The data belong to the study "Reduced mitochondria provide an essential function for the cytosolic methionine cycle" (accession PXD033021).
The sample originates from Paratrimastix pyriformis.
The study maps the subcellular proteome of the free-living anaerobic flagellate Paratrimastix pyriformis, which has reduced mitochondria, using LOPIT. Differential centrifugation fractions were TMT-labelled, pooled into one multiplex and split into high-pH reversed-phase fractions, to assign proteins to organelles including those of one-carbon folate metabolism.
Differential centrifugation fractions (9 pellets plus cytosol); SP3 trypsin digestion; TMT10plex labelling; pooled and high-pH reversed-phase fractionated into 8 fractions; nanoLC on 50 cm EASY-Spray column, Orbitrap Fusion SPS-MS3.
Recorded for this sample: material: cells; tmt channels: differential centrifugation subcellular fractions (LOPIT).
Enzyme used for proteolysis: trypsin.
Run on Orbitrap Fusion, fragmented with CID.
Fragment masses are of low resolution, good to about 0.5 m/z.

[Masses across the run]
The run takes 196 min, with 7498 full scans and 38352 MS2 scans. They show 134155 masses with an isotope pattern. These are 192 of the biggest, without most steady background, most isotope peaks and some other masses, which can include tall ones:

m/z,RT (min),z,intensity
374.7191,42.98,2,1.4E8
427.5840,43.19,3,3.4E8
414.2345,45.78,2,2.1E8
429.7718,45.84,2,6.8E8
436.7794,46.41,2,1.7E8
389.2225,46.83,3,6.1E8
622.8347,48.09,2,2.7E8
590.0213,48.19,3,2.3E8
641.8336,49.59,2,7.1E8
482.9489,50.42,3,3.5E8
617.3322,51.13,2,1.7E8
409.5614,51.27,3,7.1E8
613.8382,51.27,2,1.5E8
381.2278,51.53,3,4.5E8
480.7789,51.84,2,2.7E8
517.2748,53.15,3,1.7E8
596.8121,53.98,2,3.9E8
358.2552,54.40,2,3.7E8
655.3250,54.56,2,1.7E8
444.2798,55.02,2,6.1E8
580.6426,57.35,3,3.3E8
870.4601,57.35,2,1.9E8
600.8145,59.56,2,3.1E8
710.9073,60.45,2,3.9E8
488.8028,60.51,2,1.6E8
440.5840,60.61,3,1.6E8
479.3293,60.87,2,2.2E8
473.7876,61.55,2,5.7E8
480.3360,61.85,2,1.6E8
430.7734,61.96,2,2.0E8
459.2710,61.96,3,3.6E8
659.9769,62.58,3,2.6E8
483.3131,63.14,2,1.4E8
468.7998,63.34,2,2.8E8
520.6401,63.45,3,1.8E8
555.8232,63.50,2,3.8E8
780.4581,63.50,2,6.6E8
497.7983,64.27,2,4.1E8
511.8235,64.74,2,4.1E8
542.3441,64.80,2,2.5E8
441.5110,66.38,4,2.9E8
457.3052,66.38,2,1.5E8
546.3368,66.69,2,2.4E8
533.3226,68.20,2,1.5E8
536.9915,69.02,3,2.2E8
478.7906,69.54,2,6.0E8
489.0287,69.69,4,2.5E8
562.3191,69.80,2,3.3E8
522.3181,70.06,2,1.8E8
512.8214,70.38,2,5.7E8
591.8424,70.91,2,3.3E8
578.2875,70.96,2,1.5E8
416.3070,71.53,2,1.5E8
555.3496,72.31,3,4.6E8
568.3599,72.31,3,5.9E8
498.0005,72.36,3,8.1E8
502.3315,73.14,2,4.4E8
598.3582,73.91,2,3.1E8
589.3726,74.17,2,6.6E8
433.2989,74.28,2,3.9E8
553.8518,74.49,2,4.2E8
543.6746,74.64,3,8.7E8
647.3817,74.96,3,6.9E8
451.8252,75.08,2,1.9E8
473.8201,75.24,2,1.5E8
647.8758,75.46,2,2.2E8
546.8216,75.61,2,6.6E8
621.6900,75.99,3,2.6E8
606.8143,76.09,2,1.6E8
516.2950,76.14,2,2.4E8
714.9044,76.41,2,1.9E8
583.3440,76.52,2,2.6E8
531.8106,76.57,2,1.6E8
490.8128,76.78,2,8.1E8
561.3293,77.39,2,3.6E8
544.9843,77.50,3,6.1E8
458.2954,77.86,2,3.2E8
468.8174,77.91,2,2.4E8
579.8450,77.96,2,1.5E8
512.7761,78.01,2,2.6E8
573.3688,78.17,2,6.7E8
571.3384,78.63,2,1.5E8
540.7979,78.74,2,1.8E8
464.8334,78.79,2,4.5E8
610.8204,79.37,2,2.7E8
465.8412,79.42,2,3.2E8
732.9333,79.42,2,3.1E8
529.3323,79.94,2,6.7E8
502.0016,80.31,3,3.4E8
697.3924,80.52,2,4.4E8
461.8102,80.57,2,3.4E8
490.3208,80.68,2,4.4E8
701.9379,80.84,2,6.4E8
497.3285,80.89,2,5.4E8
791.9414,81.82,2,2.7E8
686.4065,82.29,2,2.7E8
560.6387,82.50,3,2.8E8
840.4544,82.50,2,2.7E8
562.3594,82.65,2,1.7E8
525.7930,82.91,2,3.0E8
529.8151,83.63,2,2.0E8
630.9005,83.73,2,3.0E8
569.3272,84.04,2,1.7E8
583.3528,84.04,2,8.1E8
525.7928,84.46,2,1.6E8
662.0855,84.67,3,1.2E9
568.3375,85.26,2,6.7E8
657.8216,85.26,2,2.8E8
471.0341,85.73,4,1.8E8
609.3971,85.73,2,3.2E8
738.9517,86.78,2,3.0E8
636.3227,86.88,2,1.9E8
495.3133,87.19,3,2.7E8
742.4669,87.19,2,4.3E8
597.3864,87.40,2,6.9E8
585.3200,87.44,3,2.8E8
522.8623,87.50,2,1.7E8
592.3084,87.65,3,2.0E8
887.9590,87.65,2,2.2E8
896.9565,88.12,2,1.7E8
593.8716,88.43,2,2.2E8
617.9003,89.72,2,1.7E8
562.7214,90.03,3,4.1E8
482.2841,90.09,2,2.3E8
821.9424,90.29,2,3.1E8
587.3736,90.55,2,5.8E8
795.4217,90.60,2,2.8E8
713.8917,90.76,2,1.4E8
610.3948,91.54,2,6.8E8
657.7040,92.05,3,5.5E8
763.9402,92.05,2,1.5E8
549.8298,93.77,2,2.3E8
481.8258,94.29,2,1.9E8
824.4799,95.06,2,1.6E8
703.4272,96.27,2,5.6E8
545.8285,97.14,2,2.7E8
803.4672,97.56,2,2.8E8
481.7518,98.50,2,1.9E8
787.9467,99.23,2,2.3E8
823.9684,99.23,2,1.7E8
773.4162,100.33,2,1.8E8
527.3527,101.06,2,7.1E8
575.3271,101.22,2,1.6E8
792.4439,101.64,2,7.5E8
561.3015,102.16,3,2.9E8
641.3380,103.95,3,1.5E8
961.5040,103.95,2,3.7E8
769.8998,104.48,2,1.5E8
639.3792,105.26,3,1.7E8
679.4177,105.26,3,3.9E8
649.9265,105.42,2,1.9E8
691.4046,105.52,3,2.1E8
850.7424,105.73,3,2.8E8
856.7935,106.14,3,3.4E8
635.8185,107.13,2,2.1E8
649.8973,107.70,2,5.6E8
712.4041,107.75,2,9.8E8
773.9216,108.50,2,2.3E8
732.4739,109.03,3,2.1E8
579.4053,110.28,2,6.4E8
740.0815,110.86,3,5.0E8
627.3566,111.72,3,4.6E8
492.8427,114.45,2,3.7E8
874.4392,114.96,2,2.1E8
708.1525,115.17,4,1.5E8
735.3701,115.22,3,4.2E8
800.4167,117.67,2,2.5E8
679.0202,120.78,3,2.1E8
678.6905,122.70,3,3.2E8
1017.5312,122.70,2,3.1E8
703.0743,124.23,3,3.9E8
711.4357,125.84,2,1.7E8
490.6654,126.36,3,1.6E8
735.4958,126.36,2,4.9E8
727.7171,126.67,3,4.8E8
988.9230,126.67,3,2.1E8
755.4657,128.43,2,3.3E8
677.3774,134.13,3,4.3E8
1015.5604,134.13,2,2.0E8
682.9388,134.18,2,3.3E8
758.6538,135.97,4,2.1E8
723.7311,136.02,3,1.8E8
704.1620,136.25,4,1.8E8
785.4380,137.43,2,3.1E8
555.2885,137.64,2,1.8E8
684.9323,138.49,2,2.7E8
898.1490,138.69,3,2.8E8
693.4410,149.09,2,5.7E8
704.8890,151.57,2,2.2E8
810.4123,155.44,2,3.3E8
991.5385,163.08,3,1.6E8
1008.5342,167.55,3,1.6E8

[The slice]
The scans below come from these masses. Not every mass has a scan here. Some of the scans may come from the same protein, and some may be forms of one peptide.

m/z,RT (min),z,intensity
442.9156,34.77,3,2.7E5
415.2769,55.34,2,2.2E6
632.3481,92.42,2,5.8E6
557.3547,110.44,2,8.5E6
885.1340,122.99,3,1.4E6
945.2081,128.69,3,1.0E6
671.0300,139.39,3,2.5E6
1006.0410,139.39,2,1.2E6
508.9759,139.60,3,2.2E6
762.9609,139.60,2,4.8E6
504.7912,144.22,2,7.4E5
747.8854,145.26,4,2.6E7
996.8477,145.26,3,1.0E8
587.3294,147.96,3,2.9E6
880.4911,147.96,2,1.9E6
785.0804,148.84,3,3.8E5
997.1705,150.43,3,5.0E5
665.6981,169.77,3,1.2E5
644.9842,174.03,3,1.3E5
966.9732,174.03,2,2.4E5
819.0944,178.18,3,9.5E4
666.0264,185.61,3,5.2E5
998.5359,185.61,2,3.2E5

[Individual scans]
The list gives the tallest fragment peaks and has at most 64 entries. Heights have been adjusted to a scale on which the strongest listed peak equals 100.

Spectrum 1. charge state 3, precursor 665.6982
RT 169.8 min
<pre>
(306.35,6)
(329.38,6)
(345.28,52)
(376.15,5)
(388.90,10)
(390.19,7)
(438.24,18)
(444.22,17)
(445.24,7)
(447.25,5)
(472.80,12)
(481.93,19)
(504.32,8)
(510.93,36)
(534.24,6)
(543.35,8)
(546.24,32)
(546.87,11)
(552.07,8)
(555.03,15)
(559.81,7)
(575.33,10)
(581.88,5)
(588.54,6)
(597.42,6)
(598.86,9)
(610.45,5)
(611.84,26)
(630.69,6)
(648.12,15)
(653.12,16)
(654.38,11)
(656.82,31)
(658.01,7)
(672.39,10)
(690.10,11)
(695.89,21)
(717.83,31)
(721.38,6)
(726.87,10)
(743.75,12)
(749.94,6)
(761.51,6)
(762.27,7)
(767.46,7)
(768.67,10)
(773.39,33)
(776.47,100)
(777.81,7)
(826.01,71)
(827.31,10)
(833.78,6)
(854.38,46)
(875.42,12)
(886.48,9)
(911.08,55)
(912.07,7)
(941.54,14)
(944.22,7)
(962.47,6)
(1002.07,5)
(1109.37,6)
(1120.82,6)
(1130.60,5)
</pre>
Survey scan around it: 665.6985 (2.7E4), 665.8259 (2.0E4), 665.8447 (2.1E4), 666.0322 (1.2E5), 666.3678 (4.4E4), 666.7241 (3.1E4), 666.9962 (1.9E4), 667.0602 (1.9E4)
Peptide: (+229.16)-ETANMVSFLTEVVGIR (99%)
What each peak is:
ion	m/z
y3	345.28
b5^2	388.90
b6^2	438.24
y4	444.22
b7^2	481.93
y5	543.35
b8-H2O^2	546.24
y11^2	610.45
b9^2	611.84
y6-H2O	654.38
y6	672.39
b11-H2O^2	717.83
b11^2	726.87
b12-H2O^2	767.46
y14^2	768.67
y7	773.39
b12^2 or b5	776.47
b13^2	826.01
b14^2	854.38
b6	875.42
y8	886.48
b15^2	911.08
b7	962.47
b8	1109.37

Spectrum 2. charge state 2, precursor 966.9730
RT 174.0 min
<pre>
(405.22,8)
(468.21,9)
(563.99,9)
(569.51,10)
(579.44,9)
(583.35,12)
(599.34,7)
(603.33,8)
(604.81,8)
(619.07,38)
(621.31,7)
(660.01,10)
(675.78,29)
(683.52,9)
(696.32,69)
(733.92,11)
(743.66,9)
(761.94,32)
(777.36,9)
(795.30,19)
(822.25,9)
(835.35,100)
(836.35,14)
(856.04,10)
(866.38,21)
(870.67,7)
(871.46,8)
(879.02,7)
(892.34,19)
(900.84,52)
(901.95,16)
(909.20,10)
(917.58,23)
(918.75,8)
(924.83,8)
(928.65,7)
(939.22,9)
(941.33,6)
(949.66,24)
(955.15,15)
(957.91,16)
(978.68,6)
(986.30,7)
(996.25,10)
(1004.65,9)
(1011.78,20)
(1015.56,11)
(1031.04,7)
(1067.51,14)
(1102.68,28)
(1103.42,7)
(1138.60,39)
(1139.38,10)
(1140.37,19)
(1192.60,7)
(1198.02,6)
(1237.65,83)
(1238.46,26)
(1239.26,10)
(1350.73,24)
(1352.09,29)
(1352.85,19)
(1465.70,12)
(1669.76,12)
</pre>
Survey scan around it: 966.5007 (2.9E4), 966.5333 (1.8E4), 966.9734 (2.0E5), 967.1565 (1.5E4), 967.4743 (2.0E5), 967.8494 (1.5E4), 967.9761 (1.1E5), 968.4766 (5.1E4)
Peptide: (+229.16)-YQQEFAAAVLDGFMN (99%)
What each peak is:
ion	m/z
y4	468.21
y5	583.35
a3	621.31
y6	696.32
y7-H2O	777.36
y7	795.30
y8	866.38
precursor-H2O^2	957.91
b6-H2O	978.68
b7	1067.51
b8	1138.60
b9	1237.65
b9 isotope	1238.46
b10	1350.73
b11	1465.70
b13	1669.76

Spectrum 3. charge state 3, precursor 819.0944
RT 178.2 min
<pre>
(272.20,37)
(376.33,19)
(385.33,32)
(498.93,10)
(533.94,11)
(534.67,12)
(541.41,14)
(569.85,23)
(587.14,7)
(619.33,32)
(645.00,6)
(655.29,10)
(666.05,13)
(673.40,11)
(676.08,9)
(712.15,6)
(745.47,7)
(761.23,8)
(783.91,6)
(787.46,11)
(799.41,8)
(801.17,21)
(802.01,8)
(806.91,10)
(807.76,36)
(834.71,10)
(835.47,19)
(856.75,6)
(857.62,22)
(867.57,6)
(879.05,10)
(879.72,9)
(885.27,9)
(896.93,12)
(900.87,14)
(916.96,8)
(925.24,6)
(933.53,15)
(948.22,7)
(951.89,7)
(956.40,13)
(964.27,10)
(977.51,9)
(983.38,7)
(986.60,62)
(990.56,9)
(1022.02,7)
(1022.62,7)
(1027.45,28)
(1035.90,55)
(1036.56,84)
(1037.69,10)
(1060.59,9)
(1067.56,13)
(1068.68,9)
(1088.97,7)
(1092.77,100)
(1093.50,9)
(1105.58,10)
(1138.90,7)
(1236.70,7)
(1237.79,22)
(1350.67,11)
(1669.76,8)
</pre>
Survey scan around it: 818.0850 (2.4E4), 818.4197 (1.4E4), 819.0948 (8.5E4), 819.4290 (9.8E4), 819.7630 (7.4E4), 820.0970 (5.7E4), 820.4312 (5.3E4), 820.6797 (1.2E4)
Compared with scan 2, the neutral mass is about 522.33 Da heavier. The peaks in common include scan 2's b7, b9, b10 and b13. Shifted by that mass: scan 2's y4 to 990.56 (y9 here), y5 to 1105.58 (y10 here).
Peptide: (+229.16)-YQQEFAAAVLDGFMNGVLPR (99%)
What each peak is:
ion	m/z
y2	272.20
y3	385.33
b6^2	498.93
y5	541.41
b8^2	569.85
b9^2	619.33
y6	655.29
b10^2	676.08
b13^2	835.47
b14^2	900.87
y8	933.53
b16-H2O^2	977.51
b16^2	986.60
y9	990.56
b17^2	1035.90
b7	1067.56
b7 isotope	1068.68
b18^2	1092.77
y10	1105.58
b9	1237.79
b10	1350.67
b13	1669.76

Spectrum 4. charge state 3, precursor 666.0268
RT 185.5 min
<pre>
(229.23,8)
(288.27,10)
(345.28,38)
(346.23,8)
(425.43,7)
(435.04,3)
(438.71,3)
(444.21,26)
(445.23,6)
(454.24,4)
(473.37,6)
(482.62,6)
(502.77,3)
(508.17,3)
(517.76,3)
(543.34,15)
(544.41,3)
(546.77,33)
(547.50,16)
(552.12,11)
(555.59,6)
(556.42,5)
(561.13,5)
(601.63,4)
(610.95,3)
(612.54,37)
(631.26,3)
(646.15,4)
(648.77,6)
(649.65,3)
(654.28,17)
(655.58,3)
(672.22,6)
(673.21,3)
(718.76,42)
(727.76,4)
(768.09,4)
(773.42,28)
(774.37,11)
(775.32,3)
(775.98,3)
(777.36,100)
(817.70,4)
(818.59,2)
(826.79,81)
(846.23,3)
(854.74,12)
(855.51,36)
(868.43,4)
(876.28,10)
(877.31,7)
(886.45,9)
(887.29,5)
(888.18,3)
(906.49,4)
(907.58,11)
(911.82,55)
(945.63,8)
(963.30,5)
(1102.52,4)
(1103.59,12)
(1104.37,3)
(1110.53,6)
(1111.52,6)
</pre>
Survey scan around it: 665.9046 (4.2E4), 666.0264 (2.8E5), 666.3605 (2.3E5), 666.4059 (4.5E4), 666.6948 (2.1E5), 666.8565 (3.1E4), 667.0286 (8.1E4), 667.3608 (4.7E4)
Relative to scan 1, this peptide measures about 0.99 Da heavier. Recurring here: that scan's b14^2, y3, y4, y5, y7 and y8.
Peptide: (+229.16)-ETAN(+0.98)MVSFLTEVVGIR (90%)
What each peak is:
ion	m/z
y2	288.27
y3	345.28
y4	444.21
y4 isotope	445.23
y5	543.34
y5 isotope	544.41
b8-H2O^2	546.77
y10-H2O^2 or y10-NH3^2	552.12
b9^2	612.54
b4	646.15
y6-H2O or b10-H2O^2	654.28
y7	773.42
y7 isotope	774.37
b5	777.36
b13^2	826.79
b14^2	854.74
b6	876.28
b6 isotope	877.31
y8	886.45
y8 isotope	887.29
b15^2	911.82
b7	963.30
y10-NH3	1103.59
b8	1110.53

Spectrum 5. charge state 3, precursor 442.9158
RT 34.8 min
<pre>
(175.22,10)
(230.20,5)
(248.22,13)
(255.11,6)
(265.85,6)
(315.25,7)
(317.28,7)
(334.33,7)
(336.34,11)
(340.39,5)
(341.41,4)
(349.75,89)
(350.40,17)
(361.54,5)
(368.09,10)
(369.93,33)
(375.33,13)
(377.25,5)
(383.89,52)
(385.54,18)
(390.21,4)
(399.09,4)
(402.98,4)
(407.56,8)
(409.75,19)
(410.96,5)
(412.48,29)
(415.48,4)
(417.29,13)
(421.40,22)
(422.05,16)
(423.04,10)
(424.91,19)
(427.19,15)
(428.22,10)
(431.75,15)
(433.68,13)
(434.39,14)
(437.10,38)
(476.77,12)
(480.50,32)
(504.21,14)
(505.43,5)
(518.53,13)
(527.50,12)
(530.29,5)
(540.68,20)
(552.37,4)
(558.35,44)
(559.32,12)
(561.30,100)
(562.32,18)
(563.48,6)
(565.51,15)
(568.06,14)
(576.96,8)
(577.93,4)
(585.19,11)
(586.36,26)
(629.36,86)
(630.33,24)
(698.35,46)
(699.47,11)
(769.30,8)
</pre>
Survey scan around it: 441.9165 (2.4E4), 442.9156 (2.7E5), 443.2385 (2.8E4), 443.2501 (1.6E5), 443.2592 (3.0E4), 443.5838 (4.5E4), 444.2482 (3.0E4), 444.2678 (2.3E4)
Peptide: (+229.16)-SQIAHGETVR (99%)
What each peak is:
ion	m/z
y1	175.22
b1	317.28
y6^2	349.75
y3	375.33
b5^2	383.89
y7^2	385.54
b6^2	412.48
a2	417.29
precursor-H2O^3	437.10
b7^2	476.77
y4	504.21
b8^2	527.50
a3	530.29
b3	558.35
b3 isotope	559.32
y5	561.30
y5 isotope	562.32
b9^2	576.96
b4	629.36
b4 isotope	630.33
y6	698.35
y6 isotope	699.47
y7	769.30

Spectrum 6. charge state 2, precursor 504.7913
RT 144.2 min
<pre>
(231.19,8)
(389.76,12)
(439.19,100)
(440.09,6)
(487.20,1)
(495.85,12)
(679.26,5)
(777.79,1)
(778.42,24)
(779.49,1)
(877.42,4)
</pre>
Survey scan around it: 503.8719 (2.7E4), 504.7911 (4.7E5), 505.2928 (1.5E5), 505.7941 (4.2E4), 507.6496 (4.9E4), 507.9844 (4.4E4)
Peptide: (+229.16)-FGMNVVL (99%)
What each peak is:
ion	m/z
y2	231.19
precursor-H2O^2	495.85
b4	679.26
b5	778.42
b5 isotope	779.49
b6	877.42

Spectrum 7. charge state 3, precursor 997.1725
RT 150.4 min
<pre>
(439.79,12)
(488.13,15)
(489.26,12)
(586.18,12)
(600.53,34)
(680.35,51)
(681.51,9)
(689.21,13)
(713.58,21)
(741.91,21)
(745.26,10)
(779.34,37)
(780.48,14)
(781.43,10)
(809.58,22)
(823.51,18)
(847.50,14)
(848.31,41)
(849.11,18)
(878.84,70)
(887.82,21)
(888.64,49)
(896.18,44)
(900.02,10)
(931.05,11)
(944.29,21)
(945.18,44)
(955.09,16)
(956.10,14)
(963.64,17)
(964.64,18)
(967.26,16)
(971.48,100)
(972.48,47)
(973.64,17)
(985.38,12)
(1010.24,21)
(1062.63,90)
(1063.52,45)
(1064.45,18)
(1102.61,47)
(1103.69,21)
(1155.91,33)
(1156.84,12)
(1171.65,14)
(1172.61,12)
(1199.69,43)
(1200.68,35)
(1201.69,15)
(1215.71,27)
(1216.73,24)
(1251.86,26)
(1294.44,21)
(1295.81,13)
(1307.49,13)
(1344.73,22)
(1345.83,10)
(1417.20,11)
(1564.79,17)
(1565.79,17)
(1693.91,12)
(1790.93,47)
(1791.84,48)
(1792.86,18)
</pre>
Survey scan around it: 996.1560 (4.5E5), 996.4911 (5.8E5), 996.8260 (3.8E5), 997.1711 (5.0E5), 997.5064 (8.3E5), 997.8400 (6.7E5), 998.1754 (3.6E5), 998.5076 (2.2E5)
Peptide: (+229.16)-FGMN(+0.98)VVLAHPEGYELMPEVIETAGR (95%)
What each peak is:
ion	m/z
b6^2	439.79
b9^2	600.53
b4	680.35
b4 isotope	681.51
b11^2	713.58
b12^2	741.91
b5	779.34
b5 isotope	780.48
b13^2	823.51
y15^2	847.50
y16^2	896.18
a7	963.64
y17^2	964.64
y9	971.48
y9 isotope	972.48
b16^2	1010.24
b8	1062.63
b8 isotope	1063.52
y10	1102.61
y10 isotope	1103.69
y21^2	1155.91
a9	1171.65
b9	1199.69
b9 isotope	1200.68
y11	1215.71
y11 isotope	1216.73
y24^2	1307.49
y12	1344.73
y12 isotope	1345.83
y14	1564.79
y14 isotope	1565.79
y15	1693.91
y16	1790.93
y16 isotope	1791.84

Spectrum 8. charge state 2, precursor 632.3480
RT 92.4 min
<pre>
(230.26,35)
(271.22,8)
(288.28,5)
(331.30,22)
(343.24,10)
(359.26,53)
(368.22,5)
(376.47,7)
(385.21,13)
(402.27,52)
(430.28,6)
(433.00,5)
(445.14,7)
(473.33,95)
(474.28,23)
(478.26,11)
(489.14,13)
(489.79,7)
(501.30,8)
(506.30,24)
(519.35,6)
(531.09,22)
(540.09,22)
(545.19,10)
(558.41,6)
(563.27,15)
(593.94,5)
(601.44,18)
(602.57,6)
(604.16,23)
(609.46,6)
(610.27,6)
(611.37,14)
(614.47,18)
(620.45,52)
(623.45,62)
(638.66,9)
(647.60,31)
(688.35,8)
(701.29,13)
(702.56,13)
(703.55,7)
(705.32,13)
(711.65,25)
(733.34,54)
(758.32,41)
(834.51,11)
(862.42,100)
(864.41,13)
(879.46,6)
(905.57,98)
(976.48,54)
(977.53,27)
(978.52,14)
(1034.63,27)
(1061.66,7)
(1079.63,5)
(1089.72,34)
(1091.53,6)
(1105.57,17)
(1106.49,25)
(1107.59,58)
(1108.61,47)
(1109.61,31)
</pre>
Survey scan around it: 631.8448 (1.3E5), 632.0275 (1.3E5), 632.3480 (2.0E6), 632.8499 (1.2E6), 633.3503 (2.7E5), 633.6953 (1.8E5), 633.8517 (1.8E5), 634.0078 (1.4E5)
Peptide: (+229.16)-EFGGLENLR (99%)
What each peak is:
ion	m/z
y2-NH3	271.22
y2	288.28
a1	331.30
b1	359.26
y3-NH3	385.21
y3	402.27
a2	478.26
b2	506.30
y4	531.09
b3-H2O	545.19
b3	563.27
b4	620.45
precursor-H2O^2	623.45
y6	701.29
b5	733.34
y7	758.32
a6	834.51
b6	862.42
y8	905.57
b7	976.48
b7 isotope	977.53
a8	1061.66
b8	1089.72

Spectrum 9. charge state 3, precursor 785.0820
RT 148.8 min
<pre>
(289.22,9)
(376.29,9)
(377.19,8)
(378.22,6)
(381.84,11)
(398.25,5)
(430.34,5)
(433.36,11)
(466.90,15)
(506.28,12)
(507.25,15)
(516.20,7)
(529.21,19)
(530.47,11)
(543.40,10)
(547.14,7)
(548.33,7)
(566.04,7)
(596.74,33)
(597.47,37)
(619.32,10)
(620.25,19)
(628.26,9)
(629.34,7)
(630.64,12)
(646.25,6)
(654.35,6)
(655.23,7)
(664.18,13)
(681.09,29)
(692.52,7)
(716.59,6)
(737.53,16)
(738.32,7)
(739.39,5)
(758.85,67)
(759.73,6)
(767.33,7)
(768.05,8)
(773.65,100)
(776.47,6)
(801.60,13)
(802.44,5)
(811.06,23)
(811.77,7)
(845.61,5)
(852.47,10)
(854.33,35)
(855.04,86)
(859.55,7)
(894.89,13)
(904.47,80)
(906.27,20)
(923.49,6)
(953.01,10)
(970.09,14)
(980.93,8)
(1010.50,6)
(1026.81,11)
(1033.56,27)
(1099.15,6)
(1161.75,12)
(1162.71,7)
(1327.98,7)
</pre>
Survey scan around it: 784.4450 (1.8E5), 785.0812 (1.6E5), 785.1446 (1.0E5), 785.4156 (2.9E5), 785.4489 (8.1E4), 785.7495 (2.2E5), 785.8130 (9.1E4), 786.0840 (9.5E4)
Peptide: ETANMVSFLTEVVGIRDDK(+229.16) (99%)
What each peak is:
ion	m/z
y1	376.29
y4^2	381.84
b4-H2O	398.25
y6^2	466.90
b5-H2O	529.21
b5	547.14
y8^2	566.04
b6-H2O	628.26
y9^2	630.64
b6	646.25
y10^2	681.09
y11^2	737.53
y12^2	811.06
y13-H2O^2	845.61
a8	852.47
y13^2	854.33
y14^2	904.47
b18-NH3^2 or b18-H2O^2	980.93
y16^2	1026.81

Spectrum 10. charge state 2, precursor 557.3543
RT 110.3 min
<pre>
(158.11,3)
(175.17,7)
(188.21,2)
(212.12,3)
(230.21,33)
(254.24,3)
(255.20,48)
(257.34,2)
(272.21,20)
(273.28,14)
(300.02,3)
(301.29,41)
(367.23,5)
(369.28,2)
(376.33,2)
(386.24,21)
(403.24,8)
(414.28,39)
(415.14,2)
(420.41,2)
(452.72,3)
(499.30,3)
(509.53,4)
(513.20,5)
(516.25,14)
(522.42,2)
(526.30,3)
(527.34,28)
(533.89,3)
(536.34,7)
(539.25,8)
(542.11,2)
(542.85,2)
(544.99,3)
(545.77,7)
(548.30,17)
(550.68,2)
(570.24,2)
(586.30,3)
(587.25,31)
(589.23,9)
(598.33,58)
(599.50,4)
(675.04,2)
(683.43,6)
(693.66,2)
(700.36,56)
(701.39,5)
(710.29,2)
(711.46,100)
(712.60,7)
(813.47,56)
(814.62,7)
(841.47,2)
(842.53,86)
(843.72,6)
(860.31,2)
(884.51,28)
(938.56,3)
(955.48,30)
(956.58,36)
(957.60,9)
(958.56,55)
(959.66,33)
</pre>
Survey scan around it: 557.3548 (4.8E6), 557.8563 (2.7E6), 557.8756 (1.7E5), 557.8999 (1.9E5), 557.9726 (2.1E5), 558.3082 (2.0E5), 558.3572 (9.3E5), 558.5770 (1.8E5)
Peptide: (+229.16)-AIIALMPR (99%)
What each peak is:
ion	m/z
y1-NH3	158.11
y1	175.17
y2	272.21
b1	301.29
a2	386.24
y3	403.24
b2	414.28
b2 isotope	415.14
y4	516.25
b3	527.34
precursor-H2O^2	548.30
y5-NH3	570.24
y5	587.25
b4	598.33
b4 isotope	599.50
y6	700.36
y6 isotope	701.39
b5	711.46
b5 isotope	712.60
y7	813.47
y7 isotope	814.62
b6	842.53
b6 isotope	843.72

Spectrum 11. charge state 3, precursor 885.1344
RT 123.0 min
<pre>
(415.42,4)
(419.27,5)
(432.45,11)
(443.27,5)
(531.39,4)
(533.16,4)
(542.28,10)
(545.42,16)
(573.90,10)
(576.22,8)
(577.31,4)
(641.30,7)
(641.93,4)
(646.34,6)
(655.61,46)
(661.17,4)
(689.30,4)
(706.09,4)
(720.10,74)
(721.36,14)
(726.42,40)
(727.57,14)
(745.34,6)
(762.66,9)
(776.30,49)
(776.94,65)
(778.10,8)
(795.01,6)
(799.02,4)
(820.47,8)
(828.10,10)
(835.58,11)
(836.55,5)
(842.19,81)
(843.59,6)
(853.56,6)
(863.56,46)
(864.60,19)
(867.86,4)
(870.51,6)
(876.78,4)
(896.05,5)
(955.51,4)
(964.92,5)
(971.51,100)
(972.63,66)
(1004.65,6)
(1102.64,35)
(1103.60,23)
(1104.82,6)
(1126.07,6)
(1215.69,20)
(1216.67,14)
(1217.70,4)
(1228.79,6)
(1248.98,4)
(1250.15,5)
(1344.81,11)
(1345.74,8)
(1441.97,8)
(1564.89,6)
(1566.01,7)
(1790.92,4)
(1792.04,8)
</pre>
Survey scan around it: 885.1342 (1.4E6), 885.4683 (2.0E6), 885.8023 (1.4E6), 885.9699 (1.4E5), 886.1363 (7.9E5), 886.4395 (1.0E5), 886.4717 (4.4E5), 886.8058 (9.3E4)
Relative to scan 7, this peptide measures about 336.11 Da lighter. Shared peaks include that scan's y9, y10, y11, y12, y14, y16 and y16^2. Shifted by that mass, divided by the ion's charge: that scan's b5 to 443.27 (b2 here), b8 to 726.42 (b5 here), b9 to 863.56 (b6 here), b9^2 to 432.45 (b6^2 here), b11^2 to 545.42 (b8^2 here).
Peptide: (+229.16)-NVVLAHPEGYELMPEVIETAGR (99%)
What each peak is:
ion	m/z
a2	415.42
b6^2	432.45
b2	443.27
y5	533.16
b3	542.28
b8^2	545.42
b9^2	573.90
y6	646.34
b4 or b10^2	655.61
b11^2	720.10
b5	726.42
b5 isotope	727.57
b12^2	776.30
a6	835.58
b13^2	842.19
b6	863.56
b6 isotope	864.60
y16^2	896.05
y9	971.51
y9 isotope	972.63
b16^2	1004.65
y10	1102.64
y10 isotope	1103.60
y11	1215.69
y11 isotope	1216.67
y12	1344.81
y12 isotope	1345.74
y14	1564.89
y16	1790.92

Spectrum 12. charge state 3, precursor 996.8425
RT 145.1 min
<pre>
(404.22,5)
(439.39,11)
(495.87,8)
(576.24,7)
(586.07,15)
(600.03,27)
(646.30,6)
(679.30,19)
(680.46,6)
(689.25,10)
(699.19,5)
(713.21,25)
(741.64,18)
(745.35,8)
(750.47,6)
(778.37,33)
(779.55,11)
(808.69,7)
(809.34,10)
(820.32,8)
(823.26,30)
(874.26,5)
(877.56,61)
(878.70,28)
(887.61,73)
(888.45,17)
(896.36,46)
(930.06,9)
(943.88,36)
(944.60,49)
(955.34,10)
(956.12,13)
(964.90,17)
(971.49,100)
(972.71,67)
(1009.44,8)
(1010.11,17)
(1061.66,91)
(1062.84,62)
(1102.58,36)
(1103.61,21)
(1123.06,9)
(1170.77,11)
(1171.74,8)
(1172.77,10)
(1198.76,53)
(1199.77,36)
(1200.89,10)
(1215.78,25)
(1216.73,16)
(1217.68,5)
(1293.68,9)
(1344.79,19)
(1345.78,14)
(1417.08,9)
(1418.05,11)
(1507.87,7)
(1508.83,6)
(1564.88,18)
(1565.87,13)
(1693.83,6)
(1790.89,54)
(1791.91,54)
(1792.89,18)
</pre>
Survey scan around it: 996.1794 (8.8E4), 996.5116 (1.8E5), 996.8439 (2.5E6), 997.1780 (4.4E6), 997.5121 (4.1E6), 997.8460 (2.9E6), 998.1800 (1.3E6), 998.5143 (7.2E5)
Against scan 7, the neutral mass is about 0.99 Da lighter. Recurring here: that scan's y10, y11, y12, y14, y15, y16, y16^2 and y17^2.
Peptide: (+229.16)-FGMNVVLAHPEGYELMPEVIETAGR (99%)
What each peak is:
ion	m/z
y4	404.22
b6^2	439.39
b7^2	495.87
b9^2	600.03
y6	646.30
b4	679.30
b4 isotope	680.46
b11^2	713.21
b12^2	741.64
y7	745.35
a5	750.47
b5	778.37
b5 isotope	779.55
b13^2	823.26
b6	877.56
b6 isotope	878.70
b14^2	887.61
y16^2	896.36
b15^2	943.88
y17^2	964.90
y9	971.49
b16^2	1009.44
b8	1061.66
b8 isotope	1062.84
y10	1102.58
y10 isotope	1103.61
a9	1170.77
b9	1198.76
b9 isotope	1199.77
y11	1215.78
y11 isotope	1216.73
y12	1344.79
y12 isotope	1345.78
y13	1507.87
y13 isotope	1508.83
y14	1564.88
y14 isotope	1565.87
y15	1693.83
y16	1790.89
y16 isotope	1791.91

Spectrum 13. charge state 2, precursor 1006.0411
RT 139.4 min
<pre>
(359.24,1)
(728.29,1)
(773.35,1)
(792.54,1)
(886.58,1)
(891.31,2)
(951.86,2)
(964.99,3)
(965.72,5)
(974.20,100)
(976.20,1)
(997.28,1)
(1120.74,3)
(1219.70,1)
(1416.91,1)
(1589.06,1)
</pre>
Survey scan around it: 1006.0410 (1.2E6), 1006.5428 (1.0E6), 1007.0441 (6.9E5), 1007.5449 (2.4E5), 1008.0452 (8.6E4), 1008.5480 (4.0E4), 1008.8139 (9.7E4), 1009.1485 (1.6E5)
Peptide: (+229.16)-ETANM(+15.99)VSFLTEVVGIR (90%)
What each peak is:
ion	m/z
b1	359.24
y10	1120.74

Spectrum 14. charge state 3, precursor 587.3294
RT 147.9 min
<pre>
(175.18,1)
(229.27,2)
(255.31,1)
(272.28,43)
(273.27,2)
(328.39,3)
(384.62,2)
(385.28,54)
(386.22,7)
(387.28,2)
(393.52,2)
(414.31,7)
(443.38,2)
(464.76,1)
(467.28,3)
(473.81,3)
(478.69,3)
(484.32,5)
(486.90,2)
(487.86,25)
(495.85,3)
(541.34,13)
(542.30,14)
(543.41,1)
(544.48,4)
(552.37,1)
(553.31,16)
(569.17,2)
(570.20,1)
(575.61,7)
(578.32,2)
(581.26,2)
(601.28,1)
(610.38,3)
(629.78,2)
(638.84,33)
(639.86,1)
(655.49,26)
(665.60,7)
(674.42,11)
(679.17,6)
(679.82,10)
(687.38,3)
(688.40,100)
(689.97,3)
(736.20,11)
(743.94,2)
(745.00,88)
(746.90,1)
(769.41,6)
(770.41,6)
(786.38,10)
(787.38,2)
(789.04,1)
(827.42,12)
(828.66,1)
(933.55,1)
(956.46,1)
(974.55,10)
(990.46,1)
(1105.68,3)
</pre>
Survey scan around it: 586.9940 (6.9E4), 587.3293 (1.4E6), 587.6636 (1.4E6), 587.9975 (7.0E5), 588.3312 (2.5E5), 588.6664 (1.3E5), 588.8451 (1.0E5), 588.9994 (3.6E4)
Relative to scan 3, this peptide measures about 695.29 Da lighter. Shared peaks include scan 3's y2, y3 and y5. Moved by the same mass, divided by the ion's charge: scan 3's b9 to 542.30 (b4 here), b13 to 974.55 (b8 here), b13^2 to 487.86 (b8^2 here), b16^2 to 638.84 (b11^2 here), b17^2 to 688.40 (b12^2 here).
Peptide: (+229.16)-AAAVLDGFMNGVLPR (99%)
What each peak is:
ion	m/z
y2	272.28
y3	385.28
y3 isotope	386.22
b7^2	414.31
b3	443.38
y4	484.32
b8^2	487.86
y9^2	495.85
y5	541.34
b4	542.30
b4 isotope	543.41
y10^2 or b9^2	553.31
b11-H2O^2	629.78
b11^2	638.84
b5 or y6	655.49
b12-H2O^2 or b12-NH3^2	679.82
b12^2	688.40
b13-H2O^2	736.20
b13^2	745.00
y7-NH3	769.41
b6	770.41
y7	786.38
y7 isotope	787.38
b7	827.42
b8	974.55

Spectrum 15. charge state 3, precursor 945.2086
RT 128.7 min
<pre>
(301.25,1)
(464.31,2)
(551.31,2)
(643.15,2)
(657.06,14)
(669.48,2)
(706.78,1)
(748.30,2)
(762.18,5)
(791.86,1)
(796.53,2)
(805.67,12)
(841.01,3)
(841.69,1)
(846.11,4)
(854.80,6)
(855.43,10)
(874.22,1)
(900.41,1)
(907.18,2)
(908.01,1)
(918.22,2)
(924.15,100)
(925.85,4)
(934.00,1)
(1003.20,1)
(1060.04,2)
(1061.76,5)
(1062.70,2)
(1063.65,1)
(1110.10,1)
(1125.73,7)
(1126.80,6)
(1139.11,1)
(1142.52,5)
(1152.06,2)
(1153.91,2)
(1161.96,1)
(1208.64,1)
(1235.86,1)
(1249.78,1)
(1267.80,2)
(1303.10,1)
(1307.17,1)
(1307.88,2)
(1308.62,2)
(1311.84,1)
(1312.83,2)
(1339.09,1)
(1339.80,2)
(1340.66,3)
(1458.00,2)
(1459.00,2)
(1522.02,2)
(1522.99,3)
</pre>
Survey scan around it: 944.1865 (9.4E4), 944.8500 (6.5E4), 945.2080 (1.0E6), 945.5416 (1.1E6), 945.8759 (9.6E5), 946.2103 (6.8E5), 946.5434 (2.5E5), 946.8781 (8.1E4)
Peptide: (+229.16)-AYSPSYGK(+229.16)PLSVPQAIIALM(+15.99)PR (99%)
What each peak is:
ion	m/z
b3	551.31
b11^2	805.67
b12-H2O^2	846.11
b12^2	855.43
y10	1125.73
y10 isotope	1126.80
y19^2	1142.52
b18^2	1152.06
y12	1311.84
y14	1522.02
b10	1522.99

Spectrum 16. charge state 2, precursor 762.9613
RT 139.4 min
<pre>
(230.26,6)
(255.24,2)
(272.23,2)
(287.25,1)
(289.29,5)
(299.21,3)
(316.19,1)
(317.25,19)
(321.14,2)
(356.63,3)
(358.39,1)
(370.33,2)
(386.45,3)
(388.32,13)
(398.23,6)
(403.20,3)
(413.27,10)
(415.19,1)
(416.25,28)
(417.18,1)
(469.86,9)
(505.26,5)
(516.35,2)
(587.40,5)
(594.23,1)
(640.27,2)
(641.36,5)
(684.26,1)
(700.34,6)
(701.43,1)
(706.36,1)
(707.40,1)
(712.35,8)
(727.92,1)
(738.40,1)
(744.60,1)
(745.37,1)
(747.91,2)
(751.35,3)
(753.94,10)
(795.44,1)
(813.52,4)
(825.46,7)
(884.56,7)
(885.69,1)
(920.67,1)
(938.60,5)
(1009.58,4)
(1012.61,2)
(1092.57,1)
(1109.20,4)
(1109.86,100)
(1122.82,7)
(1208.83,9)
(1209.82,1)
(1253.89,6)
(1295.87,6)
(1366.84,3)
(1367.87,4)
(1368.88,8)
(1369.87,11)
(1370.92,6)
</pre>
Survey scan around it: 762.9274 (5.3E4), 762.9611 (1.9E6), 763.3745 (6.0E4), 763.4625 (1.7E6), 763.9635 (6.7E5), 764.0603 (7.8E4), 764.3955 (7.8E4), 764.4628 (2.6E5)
Relative to scan 10, the neutral mass is about 411.21 Da heavier. Shared peaks include scan 10's y2, y3, y4, y5, y6 and y7. Moved by the same mass: that scan's b1 to 712.35 (b5 here), b2 to 825.46 (b6 here), b3 to 938.60 (b7 here), b4 to 1009.58 (b8 here), b5 to 1122.82 (b9 here).
Peptide: (+229.16)-SVPQAIIALMPR (99%)
What each peak is:
ion	m/z
y2	272.23
a1	289.29
b1	317.25
a2	388.32
b2-H2O	398.23
y3	403.20
b2	416.25
b2 isotope	417.18
y4	516.35
y5	587.40
b4	641.36
y6	700.34
y6 isotope	701.43
b5	712.35
precursor-H2O^2	753.94
y7	813.52
b6	825.46
y8	884.56
y8 isotope	885.69
b7	938.60
b8	1009.58
y10	1109.86
b9	1122.82
y11	1208.83
y11 isotope	1209.82
b10	1253.89

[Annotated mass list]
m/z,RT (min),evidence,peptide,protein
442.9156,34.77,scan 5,(+229.16)-SQIAHGETVR,ornithine carbamoyltransferase (M4QW99)
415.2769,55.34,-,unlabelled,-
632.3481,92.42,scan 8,(+229.16)-EFGGLENLR,ornithine carbamoyltransferase (M4QW99)
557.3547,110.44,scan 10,(+229.16)-AIIALMPR,ornithine carbamoyltransferase (M4QW99)
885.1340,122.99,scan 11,(+229.16)-NVVLAHPEGYELMPEVIETAGR,ornithine carbamoyltransferase (M4QW99)
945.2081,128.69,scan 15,(+229.16)-AYSPSYGK(+229.16)PLSVPQAIIALM(+15.99)PR,ornithine carbamoyltransferase (M4QW99)
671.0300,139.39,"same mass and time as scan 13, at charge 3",(+229.16)-ETANM(+15.99)VSFLTEVVGIR,ornithine carbamoyltransferase (M4QW99)
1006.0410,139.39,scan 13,(+229.16)-ETANM(+15.99)VSFLTEVVGIR,ornithine carbamoyltransferase (M4QW99)
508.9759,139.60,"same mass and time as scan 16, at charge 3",(+229.16)-SVPQAIIALMPR,ornithine carbamoyltransferase (M4QW99)
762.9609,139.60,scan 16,(+229.16)-SVPQAIIALMPR,ornithine carbamoyltransferase (M4QW99)
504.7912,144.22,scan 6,(+229.16)-FGMNVVL,ornithine carbamoyltransferase (M4QW99)
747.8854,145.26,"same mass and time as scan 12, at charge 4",(+229.16)-FGMNVVLAHPEGYELMPEVIETAGR,ornithine carbamoyltransferase (M4QW99)
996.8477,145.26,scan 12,(+229.16)-FGMNVVLAHPEGYELMPEVIETAGR,ornithine carbamoyltransferase (M4QW99)
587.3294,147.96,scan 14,(+229.16)-AAAVLDGFMNGVLPR,ornithine carbamoyltransferase (M4QW99)
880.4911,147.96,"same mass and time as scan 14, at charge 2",(+229.16)-AAAVLDGFMNGVLPR,ornithine carbamoyltransferase (M4QW99)
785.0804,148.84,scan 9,ETANMVSFLTEVVGIRDDK(+229.16),ornithine carbamoyltransferase (M4QW99)
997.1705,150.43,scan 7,(+229.16)-FGMN(+0.98)VVLAHPEGYELMPEVIETAGR,ornithine carbamoyltransferase (M4QW99)
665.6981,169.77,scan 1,(+229.16)-ETANMVSFLTEVVGIR,ornithine carbamoyltransferase (M4QW99)
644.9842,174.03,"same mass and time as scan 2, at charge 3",(+229.16)-YQQEFAAAVLDGFMN,ornithine carbamoyltransferase (M4QW99)
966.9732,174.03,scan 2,(+229.16)-YQQEFAAAVLDGFMN,ornithine carbamoyltransferase (M4QW99)
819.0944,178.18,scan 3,(+229.16)-YQQEFAAAVLDGFMNGVLPR,ornithine carbamoyltransferase (M4QW99)
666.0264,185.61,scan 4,(+229.16)-ETAN(+0.98)MVSFLTEVVGIR,ornithine carbamoyltransferase (M4QW99)
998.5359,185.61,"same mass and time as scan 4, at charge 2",(+229.16)-ETAN(+0.98)MVSFLTEVVGIR,ornithine carbamoyltransferase (M4QW99)

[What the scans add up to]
- Scans 1, 2, 3, 4, 5, 6, 7, 8, 9, 10, 11, 12, 13, 14, 15 and 16: 13 peptides of ornithine carbamoyltransferase (PAPYR_676, M4QW99). These scans cover residues 112-140, 148-167, 194-202 and 211-257 of its 412 residues.